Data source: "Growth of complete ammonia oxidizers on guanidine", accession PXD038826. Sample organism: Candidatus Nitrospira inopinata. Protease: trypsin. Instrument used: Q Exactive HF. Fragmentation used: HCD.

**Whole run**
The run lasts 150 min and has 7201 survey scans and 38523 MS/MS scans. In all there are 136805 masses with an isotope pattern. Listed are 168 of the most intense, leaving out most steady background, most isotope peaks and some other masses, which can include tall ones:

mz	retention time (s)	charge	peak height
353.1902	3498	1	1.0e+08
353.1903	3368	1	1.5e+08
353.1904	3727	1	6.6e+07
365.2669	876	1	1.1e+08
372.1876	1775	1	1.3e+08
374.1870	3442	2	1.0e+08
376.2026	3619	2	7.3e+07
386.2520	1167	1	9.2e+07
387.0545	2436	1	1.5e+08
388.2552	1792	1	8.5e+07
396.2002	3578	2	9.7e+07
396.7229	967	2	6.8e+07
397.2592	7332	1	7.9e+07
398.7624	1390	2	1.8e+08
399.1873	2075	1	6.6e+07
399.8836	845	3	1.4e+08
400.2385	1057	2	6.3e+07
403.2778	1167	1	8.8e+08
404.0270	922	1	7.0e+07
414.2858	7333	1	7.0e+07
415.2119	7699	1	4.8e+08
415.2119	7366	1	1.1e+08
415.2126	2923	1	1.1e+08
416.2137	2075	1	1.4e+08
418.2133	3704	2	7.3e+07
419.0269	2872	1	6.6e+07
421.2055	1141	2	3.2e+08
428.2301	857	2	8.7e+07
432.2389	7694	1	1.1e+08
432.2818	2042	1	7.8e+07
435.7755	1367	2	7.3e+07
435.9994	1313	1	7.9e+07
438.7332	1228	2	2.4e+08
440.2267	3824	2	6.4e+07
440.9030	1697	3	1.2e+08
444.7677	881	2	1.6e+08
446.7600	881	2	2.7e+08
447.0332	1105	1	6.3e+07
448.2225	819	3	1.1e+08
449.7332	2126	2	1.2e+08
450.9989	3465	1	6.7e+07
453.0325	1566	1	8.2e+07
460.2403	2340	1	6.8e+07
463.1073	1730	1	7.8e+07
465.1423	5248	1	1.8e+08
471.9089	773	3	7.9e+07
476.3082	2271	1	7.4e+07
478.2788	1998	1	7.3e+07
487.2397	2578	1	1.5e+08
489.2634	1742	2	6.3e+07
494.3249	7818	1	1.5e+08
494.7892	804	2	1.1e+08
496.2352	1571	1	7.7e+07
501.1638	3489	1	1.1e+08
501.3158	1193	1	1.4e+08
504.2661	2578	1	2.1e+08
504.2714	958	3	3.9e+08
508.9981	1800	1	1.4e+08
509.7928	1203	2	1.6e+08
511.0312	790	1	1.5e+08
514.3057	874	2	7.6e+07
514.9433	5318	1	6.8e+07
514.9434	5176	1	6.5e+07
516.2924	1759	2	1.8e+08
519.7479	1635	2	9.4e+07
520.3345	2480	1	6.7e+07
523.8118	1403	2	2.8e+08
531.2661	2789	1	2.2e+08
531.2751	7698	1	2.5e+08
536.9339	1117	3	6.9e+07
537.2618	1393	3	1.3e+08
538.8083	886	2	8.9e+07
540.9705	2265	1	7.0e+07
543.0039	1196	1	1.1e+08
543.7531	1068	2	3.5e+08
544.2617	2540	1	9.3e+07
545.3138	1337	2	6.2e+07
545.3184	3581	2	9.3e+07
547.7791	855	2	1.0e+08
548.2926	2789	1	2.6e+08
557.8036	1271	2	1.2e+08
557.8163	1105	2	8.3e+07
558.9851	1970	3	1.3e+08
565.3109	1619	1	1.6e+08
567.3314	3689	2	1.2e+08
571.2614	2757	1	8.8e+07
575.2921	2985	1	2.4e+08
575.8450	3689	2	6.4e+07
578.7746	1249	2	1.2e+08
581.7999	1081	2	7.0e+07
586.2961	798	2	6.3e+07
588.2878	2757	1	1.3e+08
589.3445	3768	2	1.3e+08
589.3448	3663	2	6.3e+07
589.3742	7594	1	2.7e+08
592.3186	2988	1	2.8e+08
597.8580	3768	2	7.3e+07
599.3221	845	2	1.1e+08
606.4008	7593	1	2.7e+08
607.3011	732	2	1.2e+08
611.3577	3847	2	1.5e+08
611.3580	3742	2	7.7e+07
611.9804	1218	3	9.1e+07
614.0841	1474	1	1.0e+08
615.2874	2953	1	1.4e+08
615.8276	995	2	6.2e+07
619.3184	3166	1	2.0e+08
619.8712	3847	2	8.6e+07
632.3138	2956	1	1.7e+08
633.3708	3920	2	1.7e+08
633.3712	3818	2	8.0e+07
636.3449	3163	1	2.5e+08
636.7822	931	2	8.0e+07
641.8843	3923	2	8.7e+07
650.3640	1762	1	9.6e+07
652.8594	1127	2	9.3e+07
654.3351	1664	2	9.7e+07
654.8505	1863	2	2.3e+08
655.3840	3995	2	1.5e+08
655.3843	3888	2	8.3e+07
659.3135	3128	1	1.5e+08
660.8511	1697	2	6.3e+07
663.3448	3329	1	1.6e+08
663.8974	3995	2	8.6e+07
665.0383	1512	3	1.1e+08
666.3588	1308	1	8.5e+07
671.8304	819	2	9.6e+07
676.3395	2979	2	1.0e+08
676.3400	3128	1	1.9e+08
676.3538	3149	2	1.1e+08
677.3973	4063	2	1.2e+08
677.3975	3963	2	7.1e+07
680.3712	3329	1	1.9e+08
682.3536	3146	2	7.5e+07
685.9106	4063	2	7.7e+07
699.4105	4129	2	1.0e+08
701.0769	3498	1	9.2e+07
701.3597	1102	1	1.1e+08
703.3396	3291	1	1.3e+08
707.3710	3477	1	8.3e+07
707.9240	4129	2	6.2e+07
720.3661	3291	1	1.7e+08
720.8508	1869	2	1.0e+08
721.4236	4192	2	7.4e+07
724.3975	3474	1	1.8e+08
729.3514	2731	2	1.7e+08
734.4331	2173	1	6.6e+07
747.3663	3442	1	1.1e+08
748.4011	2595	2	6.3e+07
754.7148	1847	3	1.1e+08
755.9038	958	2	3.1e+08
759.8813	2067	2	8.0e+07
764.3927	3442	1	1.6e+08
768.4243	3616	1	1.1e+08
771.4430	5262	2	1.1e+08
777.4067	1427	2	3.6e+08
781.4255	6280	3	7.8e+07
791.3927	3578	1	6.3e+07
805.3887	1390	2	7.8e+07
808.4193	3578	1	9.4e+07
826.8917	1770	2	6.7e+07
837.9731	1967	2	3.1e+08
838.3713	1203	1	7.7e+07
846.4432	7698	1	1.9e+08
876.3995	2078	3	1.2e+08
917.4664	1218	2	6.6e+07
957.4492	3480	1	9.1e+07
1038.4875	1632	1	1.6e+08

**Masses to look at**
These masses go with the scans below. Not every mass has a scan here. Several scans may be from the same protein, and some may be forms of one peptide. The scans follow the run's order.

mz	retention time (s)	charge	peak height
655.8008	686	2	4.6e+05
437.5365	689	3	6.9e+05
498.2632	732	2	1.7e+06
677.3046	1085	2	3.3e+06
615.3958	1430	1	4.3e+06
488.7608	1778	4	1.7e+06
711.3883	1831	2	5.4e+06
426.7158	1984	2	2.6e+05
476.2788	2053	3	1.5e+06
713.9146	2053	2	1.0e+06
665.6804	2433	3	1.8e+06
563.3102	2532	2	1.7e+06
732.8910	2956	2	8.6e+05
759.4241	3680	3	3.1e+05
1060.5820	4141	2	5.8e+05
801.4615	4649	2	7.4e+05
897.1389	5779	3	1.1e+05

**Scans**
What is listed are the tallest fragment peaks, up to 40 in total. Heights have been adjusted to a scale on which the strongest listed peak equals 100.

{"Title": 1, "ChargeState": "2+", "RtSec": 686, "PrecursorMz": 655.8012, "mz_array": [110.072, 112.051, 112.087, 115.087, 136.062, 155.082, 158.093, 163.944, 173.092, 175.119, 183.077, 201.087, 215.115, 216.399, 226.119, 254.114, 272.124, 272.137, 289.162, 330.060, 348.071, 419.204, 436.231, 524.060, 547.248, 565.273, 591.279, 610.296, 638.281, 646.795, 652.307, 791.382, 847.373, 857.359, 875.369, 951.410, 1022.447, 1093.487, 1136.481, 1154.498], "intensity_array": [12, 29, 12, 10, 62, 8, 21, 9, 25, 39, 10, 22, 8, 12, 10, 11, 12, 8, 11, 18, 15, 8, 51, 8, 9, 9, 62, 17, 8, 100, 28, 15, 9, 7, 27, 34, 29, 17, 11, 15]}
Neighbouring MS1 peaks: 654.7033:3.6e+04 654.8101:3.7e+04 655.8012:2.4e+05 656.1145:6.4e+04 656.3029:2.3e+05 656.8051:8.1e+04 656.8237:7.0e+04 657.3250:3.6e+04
Peptide candidates:
- EAAAC(cam)RSEFGGR (0.99)
Protein: Metallo-beta-lactamase domain-containing protein (NITINOP_1807, A0A0S4KUG6, Candidatus Nitrospira)
Fragment matches: 112.087 [Imm-R-NH3], 158.093 [y(1)-NH3], 173.092 [a(2)], 175.119 [y(1)], 183.077 [b(2)-H2O], 201.087 [b(2)], 215.115 [y(2)-NH3], 254.114 [b(3)-H2O], 272.124 [b(3)], 272.137 [y(3)-NH3], 289.162 [y(3)], 419.204 [y(4)-NH3], 436.231 [y(4)], 547.248 [y(10)-NH3++], 565.273 [y(5)], 591.279 [y(11)++], 646.795 [parent-H2O++], 652.307 [y(6)], 791.382 [y(7)-NH3], 847.373 [a(8)], 857.359 [b(8)-H2O], 875.369 [b(8)], 951.410 [y(8)-NH3], 1022.447 [b(9)], 1093.487 [y(10)-NH3], 1136.481 [b(11)]

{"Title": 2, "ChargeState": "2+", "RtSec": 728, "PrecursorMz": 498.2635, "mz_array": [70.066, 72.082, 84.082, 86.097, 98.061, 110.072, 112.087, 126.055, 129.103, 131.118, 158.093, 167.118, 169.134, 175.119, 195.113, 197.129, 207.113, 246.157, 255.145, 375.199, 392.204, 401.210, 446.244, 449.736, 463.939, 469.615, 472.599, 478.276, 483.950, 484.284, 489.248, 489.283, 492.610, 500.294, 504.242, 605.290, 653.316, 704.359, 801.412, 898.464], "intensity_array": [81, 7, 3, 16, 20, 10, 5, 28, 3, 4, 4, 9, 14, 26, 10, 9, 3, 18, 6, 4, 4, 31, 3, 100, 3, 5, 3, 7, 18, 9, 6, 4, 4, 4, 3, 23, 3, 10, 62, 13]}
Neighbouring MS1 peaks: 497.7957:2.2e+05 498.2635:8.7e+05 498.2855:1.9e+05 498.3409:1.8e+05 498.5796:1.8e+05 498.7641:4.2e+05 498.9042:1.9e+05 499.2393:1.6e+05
Peptide candidates:
- PPPVTEEAR (0.99)
Protein: Metallo-beta-lactamase domain-containing protein (NITINOP_1807, A0A0S4KUG6, Candidatus Nitrospira)
Fragment matches: 70.066 [Imm-P], 72.082 [Imm-V], 112.087 [Imm-R-NH3], 158.093 [y(1)-NH3], 167.118 [a(2)], 169.134 [int(PV-CO)], 175.119 [y(1)], 195.113 [b(2)], 197.129 [int(PV)], 246.157 [y(2)], 375.199 [y(3)], 392.204 [y(7)-H2O++], 401.210 [y(7)++], 449.736 [y(8)++], 504.242 [y(4)], 605.290 [y(5)], 653.316 [int(PPVTEE)], 704.359 [y(6)], 801.412 [y(7)], 898.464 [y(8)]

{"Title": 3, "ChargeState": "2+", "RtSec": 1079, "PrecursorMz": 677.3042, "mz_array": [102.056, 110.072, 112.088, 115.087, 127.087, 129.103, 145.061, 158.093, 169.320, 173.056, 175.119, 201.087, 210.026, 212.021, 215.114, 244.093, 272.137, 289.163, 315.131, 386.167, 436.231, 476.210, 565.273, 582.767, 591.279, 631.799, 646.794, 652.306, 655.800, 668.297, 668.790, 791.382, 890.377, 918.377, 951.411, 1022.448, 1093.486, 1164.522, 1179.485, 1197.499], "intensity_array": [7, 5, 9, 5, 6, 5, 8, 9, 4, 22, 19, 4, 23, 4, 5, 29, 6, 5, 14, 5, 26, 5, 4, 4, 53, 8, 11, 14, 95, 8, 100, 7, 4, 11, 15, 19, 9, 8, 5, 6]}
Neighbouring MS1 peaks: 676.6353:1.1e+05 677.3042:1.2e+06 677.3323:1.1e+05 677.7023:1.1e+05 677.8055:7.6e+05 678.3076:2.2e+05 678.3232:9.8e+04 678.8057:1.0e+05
Against scan 1, the neutral mass is about 43.01 Da heavier. The peaks in common include scan 1's y(1), y(3), y(4), y(5), y(6) and y(11)++. Shifted by that mass: that scan's b(2) to 244.093, b(3) to 315.131, b(8) to 918.377, b(11) to 1179.485.
Peptide candidates:
- (carb)-EAAAC(cam)RSEFGGR (0.90)
Protein: Metallo-beta-lactamase domain-containing protein (NITINOP_1807, A0A0S4KUG6, Candidatus Nitrospira)
Fragment matches: 102.056 [Imm-E], 112.088 [Imm-R-NH3], 145.061 [a(1)], 158.093 [y(1)-NH3], 173.056 [b(1)], 175.119 [y(1)], 215.114 [y(2)-NH3], 244.093 [b(2)], 272.137 [y(3)-NH3], 289.163 [y(3)], 315.131 [b(3)], 386.167 [b(4)], 436.231 [y(4)], 476.210 [y(8)-NH3++], 565.273 [y(5)], 582.767 [y(11)-NH3++], 591.279 [y(11)++], 652.306 [y(6)], 668.297 [parent-H2O++], 668.790 [parent-NH3++], 791.382 [y(7)-NH3], 890.377 [a(8)], 918.377 [b(8)], 951.411 [y(8)-NH3], 1022.448 [y(9)-NH3], 1093.486 [y(10)-NH3], 1164.522 [y(11)-NH3], 1179.485 [b(11)]

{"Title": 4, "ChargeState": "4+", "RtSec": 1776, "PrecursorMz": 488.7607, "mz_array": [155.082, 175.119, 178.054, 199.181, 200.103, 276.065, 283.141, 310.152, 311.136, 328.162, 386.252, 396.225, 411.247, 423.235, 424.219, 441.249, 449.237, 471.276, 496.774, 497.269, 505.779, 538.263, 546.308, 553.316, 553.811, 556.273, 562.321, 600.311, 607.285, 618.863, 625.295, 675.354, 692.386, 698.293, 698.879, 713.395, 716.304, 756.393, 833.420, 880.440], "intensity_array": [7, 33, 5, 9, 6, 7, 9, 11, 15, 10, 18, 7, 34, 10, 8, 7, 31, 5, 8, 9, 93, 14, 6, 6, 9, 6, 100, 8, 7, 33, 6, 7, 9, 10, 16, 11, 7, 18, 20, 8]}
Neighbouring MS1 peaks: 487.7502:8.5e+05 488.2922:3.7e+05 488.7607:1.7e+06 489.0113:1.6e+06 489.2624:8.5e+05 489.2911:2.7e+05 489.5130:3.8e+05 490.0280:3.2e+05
Peptide candidates:
- QAGAIDC(cam)LILTNRDHVR (0.99)
Protein: Metallo-beta-lactamase domain-containing protein (NITINOP_1807, A0A0S4KUG6, Candidatus Nitrospira)
Fragment matches: 175.119 [y(1)], 200.103 [b(2)], 276.065 [int(DC(cam))], 310.152 [b(4)-H2O], 311.136 [b(4)-NH3], 328.162 [b(4)], 411.247 [y(3)], 423.235 [b(5)-H2O], 424.219 [b(5)-NH3], 441.249 [b(5)], 449.237 [y(7)++], 496.774 [y(8)-H2O++], 497.269 [y(8)-NH3++], 505.779 [y(8)++], 538.263 [b(6)-H2O], 553.316 [y(9)-H2O++], 553.811 [y(9)-NH3++], 556.273 [b(6)], 562.321 [y(9)++], 618.863 [y(10)++], 698.293 [b(7)-H2O], 698.879 [y(11)++], 716.304 [b(7)], 756.393 [y(12)++], 880.440 [y(7)-NH3]

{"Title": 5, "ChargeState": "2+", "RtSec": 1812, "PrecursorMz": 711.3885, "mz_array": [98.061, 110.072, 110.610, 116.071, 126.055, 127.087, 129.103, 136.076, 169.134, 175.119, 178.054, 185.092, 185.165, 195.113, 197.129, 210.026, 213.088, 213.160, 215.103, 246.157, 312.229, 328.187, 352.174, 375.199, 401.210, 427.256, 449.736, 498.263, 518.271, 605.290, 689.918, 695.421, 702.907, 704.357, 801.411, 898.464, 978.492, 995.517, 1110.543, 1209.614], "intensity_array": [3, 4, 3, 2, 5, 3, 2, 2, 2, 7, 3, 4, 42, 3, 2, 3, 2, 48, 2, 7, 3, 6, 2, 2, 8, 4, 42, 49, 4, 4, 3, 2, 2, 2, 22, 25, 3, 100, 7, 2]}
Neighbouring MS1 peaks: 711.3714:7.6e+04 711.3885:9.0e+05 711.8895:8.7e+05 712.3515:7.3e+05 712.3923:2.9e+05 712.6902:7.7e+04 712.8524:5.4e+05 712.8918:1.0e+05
Compared with scan 2, the neutral mass is about 426.25 Da heavier. Shared peaks include scan 2's y(2), y(3), y(5), y(6), y(7), y(7)++, y(8) and y(8)++.
Peptide candidates:
- VLVDPPPVTEEAR (0.99)
Protein: Metallo-beta-lactamase domain-containing protein (NITINOP_1807, A0A0S4KUG6, Candidatus Nitrospira)
Fragment matches: 169.134 [int(PV-CO)], 175.119 [y(1)], 185.092 [int(DP-CO)], 185.165 [a(2)], 195.113 [int(PP)], 197.129 [int(PV)], 213.088 [int(DP)], 213.160 [b(2)], 215.103 [int(VD)], 246.157 [y(2)], 312.229 [b(3)], 328.187 [int(LVD)], 375.199 [y(3)], 401.210 [y(7)++], 427.256 [b(4)], 449.736 [y(8)++], 498.263 [y(9)++], 605.290 [y(5)], 704.357 [y(6)], 801.411 [y(7)], 898.464 [y(8)], 978.492 [y(9)-NH3], 995.517 [y(9)], 1110.543 [y(10)], 1209.614 [y(11)]

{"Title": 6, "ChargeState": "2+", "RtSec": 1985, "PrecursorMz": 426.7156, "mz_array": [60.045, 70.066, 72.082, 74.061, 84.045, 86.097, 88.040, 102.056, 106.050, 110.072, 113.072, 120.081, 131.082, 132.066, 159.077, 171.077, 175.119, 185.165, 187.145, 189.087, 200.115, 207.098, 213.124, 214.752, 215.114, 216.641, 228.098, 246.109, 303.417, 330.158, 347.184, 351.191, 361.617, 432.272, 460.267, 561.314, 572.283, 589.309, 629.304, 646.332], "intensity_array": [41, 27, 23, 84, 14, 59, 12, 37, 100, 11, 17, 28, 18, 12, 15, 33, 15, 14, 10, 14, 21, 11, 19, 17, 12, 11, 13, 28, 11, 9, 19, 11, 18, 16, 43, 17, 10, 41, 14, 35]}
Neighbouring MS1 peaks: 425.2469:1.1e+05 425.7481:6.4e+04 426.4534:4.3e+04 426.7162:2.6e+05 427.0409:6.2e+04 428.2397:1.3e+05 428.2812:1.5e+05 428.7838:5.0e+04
Peptide candidates:
- (carb)-RFLEGTS (0.90)
Protein: Metallo-beta-lactamase domain-containing protein (NITINOP_1807, A0A0S4KUG6, Candidatus Nitrospira)
Fragment matches: 60.045 [Imm-S], 74.061 [Imm-T], 84.045 [Imm-E-H2O], 86.097 [Imm-L/I], 88.040 [y(1)-H2O], 102.056 [Imm-E], 106.050 [y(1)], 120.081 [Imm-F], 131.082 [int(GT-CO)], 159.077 [int(GT)], 189.087 [y(2)-H2O], 200.115 [b(1)], 207.098 [y(2)], 246.109 [y(3)-H2O], 330.158 [b(2)-NH3], 347.184 [b(2)], 432.272 [a(3)], 460.267 [b(3)], 561.314 [a(4)], 572.283 [b(4)-NH3], 589.309 [b(4)], 629.304 [b(5)-NH3], 646.332 [b(5)]

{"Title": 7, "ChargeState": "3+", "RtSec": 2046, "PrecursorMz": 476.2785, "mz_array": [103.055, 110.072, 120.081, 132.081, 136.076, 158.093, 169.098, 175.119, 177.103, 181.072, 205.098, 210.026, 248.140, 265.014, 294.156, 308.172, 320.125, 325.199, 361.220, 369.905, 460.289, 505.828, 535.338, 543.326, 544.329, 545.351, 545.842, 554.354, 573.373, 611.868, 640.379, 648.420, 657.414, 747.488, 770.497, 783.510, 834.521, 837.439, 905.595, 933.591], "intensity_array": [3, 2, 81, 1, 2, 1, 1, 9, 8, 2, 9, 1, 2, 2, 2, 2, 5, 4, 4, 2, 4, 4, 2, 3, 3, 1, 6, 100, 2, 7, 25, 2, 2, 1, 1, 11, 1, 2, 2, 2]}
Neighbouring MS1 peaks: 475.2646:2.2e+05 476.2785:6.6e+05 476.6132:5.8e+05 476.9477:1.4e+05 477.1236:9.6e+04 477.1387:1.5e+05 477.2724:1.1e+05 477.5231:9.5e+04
Peptide candidates:
- FGDPARPLLVSVR (0.99)
Protein: Pyruvate, phosphate dikinase (ppdK, A0A0S4KV12, Candidatus Nitrospira)
Fragment matches: 120.081 [Imm-F], 158.093 [y(1)-NH3], 169.098 [int(PA)], 175.119 [y(1)], 177.103 [a(2)], 205.098 [b(2)], 320.125 [b(3)], 325.199 [int(PAR)], 361.220 [y(3)], 369.905 [y(10)+++], 460.289 [y(4)], 505.828 [y(9)++], 535.338 [int(PARPL)], 545.351 [y(10)-H2O++], 545.842 [y(10)-NH3++], 554.354 [y(10)++], 573.373 [y(5)], 611.868 [y(11)++], 640.379 [y(12)++], 648.420 [int(PARPLL)], 783.510 [y(7)]

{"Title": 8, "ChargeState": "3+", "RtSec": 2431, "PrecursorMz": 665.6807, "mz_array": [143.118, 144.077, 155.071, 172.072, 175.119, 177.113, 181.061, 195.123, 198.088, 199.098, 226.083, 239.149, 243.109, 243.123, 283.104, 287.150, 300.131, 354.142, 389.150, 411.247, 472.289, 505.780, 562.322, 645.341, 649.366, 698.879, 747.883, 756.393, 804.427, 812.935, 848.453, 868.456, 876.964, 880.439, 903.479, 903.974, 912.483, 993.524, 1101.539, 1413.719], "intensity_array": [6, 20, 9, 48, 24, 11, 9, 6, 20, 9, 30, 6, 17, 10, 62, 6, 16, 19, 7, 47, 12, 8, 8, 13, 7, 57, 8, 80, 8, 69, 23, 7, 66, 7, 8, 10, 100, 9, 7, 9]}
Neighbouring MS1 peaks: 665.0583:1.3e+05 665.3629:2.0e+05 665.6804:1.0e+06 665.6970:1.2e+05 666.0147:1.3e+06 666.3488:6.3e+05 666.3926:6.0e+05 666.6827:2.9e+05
Relative to scan 4, the neutral mass is about 43.01 Da heavier. The peaks in common include that scan's y(1), y(3), y(8)++, y(9)++, y(11)++ and y(12)++. Moved by the same mass: that scan's b(2) to 243.109.
Peptide candidates:
- (carb)-QAGAIDC(cam)LILTNRDHVR (0.85)
Protein: Metallo-beta-lactamase domain-containing protein (NITINOP_1807, A0A0S4KUG6, Candidatus Nitrospira)
Fragment matches: 144.077 [a(1)], 172.072 [b(1)], 175.119 [y(1)], 226.083 [b(2)-NH3], 243.109 [b(2)], 283.104 [b(3)-NH3], 300.131 [b(3)], 354.142 [b(4)-NH3], 389.150 [int(IDC(cam))], 411.247 [y(3)], 505.780 [y(8)++], 562.322 [y(9)++], 698.879 [y(11)++], 747.883 [y(12)-NH3++], 756.393 [y(12)++], 804.427 [y(13)-NH3++], 812.935 [y(13)++], 848.453 [y(14)++], 868.456 [y(15)-NH3++], 876.964 [y(15)++], 880.439 [y(7)-NH3], 903.479 [y(16)-H2O++], 903.974 [y(16)-NH3++], 912.483 [y(16)++], 993.524 [y(8)-NH3]

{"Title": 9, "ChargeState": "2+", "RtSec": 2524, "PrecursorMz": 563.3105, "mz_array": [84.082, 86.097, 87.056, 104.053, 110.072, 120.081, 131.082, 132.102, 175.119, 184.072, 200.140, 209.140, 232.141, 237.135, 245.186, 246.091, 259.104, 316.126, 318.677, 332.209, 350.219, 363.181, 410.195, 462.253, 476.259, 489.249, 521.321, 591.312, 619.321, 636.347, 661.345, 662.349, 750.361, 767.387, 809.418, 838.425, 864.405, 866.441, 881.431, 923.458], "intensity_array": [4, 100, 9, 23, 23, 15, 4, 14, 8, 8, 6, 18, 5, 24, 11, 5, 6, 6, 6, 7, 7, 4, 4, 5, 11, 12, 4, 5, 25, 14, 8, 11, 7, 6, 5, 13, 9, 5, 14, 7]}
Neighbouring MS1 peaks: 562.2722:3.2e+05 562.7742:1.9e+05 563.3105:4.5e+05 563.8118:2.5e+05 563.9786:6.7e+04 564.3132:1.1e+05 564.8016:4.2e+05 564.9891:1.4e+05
Peptide candidates: no peptide assigned

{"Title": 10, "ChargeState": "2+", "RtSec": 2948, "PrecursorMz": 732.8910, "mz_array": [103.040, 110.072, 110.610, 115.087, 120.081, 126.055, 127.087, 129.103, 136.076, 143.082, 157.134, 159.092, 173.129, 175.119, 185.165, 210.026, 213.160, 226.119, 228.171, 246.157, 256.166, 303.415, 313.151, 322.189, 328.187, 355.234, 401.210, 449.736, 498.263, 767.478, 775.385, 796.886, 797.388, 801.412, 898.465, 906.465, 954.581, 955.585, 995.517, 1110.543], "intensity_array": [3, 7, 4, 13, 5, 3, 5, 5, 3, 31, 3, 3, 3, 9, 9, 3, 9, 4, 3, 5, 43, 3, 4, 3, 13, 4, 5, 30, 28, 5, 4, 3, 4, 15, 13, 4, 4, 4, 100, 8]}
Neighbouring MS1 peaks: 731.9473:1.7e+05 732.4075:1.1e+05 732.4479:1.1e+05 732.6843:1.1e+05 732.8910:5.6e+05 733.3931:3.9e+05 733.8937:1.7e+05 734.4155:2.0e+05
Compared with scan 5, this peptide measures about 43.00 Da heavier. The peaks in common include that scan's y(2), y(7), y(7)++, y(8), y(8)++, y(9), y(9)++ and y(10). Shifted by that mass: scan 5's b(2) to 256.166, b(3) to 355.234.
Peptide candidates:
- (carb)-VLVDPPPVTEEAR (0.85)
Protein: Metallo-beta-lactamase domain-containing protein (NITINOP_1807, A0A0S4KUG6, Candidatus Nitrospira)
Fragment matches: 115.087 [a(1)], 143.082 [b(1)], 175.119 [y(1)], 185.165 [int(LV-CO)], 213.160 [int(LV)], 228.171 [a(2)], 246.157 [y(2)], 256.166 [b(2)], 328.187 [int(LVD)], 355.234 [b(3)], 401.210 [y(7)++], 449.736 [y(8)++], 498.263 [y(9)++], 801.412 [y(7)], 898.465 [y(8)], 995.517 [y(9)], 1110.543 [y(10)]

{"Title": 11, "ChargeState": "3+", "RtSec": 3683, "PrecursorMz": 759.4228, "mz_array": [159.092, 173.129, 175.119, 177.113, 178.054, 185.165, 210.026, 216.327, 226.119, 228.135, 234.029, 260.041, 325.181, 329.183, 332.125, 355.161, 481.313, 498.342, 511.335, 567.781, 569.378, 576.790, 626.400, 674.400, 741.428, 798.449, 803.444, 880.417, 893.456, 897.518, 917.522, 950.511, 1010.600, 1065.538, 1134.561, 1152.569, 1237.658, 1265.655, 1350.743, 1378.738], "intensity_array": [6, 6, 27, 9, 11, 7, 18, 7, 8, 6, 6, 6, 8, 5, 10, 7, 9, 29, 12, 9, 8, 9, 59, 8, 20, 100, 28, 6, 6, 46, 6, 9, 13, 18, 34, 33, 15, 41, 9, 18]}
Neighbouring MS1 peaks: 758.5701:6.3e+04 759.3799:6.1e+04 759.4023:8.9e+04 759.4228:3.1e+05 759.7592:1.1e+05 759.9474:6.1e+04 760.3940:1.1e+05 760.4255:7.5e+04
Peptide candidates:
- RLLQYEFDSLLVGDGAPILR picked at isotope +1 (0.99)
Protein: Metallo-beta-lactamase domain-containing protein (NITINOP_1807, A0A0S4KUG6, Candidatus Nitrospira)
Fragment matches: 175.119 [y(1)], 226.119 [int(GAP)], 481.313 [y(4)-NH3], 498.342 [y(4)], 511.335 [b(4)], 567.781 [b(9)-H2O++], 569.378 [y(5)], 576.790 [b(9)++], 626.400 [y(6)], 674.400 [b(5)], 741.428 [y(7)], 798.449 [y(8)], 803.444 [b(6)], 897.518 [y(9)], 950.511 [b(7)], 1010.600 [y(10)], 1065.538 [b(8)], 1134.561 [b(9)-H2O], 1152.569 [b(9)], 1237.658 [a(10)], 1265.655 [b(10)], 1350.743 [a(11)], 1378.738 [b(11)]

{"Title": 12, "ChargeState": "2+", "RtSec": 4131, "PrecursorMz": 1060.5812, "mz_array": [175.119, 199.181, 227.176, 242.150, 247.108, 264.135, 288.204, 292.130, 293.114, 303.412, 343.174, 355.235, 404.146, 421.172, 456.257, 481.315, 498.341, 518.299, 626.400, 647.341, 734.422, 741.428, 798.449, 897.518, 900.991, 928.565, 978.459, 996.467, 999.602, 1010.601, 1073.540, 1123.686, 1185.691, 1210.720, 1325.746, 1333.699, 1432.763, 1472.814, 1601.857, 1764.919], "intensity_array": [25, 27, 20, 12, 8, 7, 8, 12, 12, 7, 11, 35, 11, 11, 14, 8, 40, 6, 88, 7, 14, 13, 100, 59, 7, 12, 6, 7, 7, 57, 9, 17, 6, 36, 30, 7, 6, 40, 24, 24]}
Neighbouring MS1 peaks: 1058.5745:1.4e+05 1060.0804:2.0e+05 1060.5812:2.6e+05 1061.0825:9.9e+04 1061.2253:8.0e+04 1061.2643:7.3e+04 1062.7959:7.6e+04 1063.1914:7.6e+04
Peptide candidates:
- LLQYEFDSLLVGDGAPILR picked at isotope +1 (0.99)
Protein: Metallo-beta-lactamase domain-containing protein (NITINOP_1807, A0A0S4KUG6, Candidatus Nitrospira)
Fragment matches: 175.119 [y(1)], 199.181 [a(2)], 227.176 [b(2)], 242.150 [int(LQ)], 264.135 [int(QY-CO)], 288.204 [y(2)], 292.130 [int(QY)], 293.114 [int(YE)], 355.235 [b(3)], 421.172 [int(QYE)], 481.315 [y(4)-NH3], 498.341 [y(4)], 518.299 [b(4)], 626.400 [y(6)], 647.341 [b(5)], 741.428 [y(7)], 798.449 [y(8)], 897.518 [y(9)], 978.459 [b(8)-H2O], 996.467 [b(8)], 1010.601 [y(10)], 1123.686 [y(11)], 1210.720 [y(12)], 1325.746 [y(13)], 1472.814 [y(14)], 1601.857 [y(15)], 1764.919 [y(16)]

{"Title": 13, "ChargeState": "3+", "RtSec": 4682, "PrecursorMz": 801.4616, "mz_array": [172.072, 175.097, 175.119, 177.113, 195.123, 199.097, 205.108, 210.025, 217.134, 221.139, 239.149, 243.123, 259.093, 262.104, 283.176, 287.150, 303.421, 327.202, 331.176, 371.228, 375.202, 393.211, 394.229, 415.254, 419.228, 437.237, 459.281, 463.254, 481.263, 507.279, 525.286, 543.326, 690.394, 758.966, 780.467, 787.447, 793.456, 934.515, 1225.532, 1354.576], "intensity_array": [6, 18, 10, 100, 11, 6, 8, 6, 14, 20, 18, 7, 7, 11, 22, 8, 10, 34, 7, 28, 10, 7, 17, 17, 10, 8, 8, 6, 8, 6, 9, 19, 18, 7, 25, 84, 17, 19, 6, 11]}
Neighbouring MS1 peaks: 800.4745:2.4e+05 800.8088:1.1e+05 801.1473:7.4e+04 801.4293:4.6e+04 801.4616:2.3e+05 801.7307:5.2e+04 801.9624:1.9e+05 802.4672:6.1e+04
Peptide candidates: unidentified

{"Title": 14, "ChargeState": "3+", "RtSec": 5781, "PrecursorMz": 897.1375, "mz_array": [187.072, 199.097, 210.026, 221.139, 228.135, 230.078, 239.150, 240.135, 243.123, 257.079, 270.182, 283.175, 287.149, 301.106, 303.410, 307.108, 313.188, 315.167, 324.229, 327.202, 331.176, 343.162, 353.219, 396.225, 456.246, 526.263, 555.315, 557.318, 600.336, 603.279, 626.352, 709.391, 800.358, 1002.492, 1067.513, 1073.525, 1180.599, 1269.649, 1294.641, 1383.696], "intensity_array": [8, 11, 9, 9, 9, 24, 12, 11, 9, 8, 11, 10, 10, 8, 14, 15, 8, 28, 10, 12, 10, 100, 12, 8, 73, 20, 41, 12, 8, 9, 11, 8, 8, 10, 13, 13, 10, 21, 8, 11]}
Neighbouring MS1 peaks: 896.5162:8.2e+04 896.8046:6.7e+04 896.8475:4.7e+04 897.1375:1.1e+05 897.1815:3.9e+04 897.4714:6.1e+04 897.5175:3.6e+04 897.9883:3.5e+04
Peptide candidates: none found

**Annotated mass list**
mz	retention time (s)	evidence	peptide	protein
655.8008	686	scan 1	EAAAC(cam)RSEFGGR	Metallo-beta-lactamase domain-containing protein (A0A0S4KUG6)
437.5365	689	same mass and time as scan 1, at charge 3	EAAAC(cam)RSEFGGR	Metallo-beta-lactamase domain-containing protein (A0A0S4KUG6)
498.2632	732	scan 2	PPPVTEEAR	Metallo-beta-lactamase domain-containing protein (A0A0S4KUG6)
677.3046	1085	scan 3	(carb)-EAAAC(cam)RSEFGGR	Metallo-beta-lactamase domain-containing protein (A0A0S4KUG6)
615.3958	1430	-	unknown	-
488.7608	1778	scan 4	QAGAIDC(cam)LILTNRDHVR	Metallo-beta-lactamase domain-containing protein (A0A0S4KUG6)
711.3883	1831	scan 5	VLVDPPPVTEEAR	Metallo-beta-lactamase domain-containing protein (A0A0S4KUG6)
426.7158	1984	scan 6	(carb)-RFLEGTS	Metallo-beta-lactamase domain-containing protein (A0A0S4KUG6)
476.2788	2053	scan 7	FGDPARPLLVSVR	ppdK
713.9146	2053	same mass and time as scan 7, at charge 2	FGDPARPLLVSVR	ppdK
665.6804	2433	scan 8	(carb)-QAGAIDC(cam)LILTNRDHVR	Metallo-beta-lactamase domain-containing protein (A0A0S4KUG6)
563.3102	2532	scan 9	unknown	-
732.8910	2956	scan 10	(carb)-VLVDPPPVTEEAR	Metallo-beta-lactamase domain-containing protein (A0A0S4KUG6)
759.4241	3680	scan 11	RLLQYEFDSLLVGDGAPILR picked at isotope +1	Metallo-beta-lactamase domain-containing protein (A0A0S4KUG6)
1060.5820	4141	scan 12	LLQYEFDSLLVGDGAPILR picked at isotope +1	Metallo-beta-lactamase domain-containing protein (A0A0S4KUG6)
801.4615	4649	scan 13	unknown	-
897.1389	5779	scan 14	unknown	-

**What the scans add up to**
- Scans 1, 2, 3, 4, 5, 6, 8, 10, 11 and 12: 7 peptides of Metallo-beta-lactamase domain-containing protein (NITINOP_1807, A0A0S4KUG6, Candidatus Nitrospira). These scans cover residues 34-46, 51-79, 167-186 and 194-200 of its 200 residues.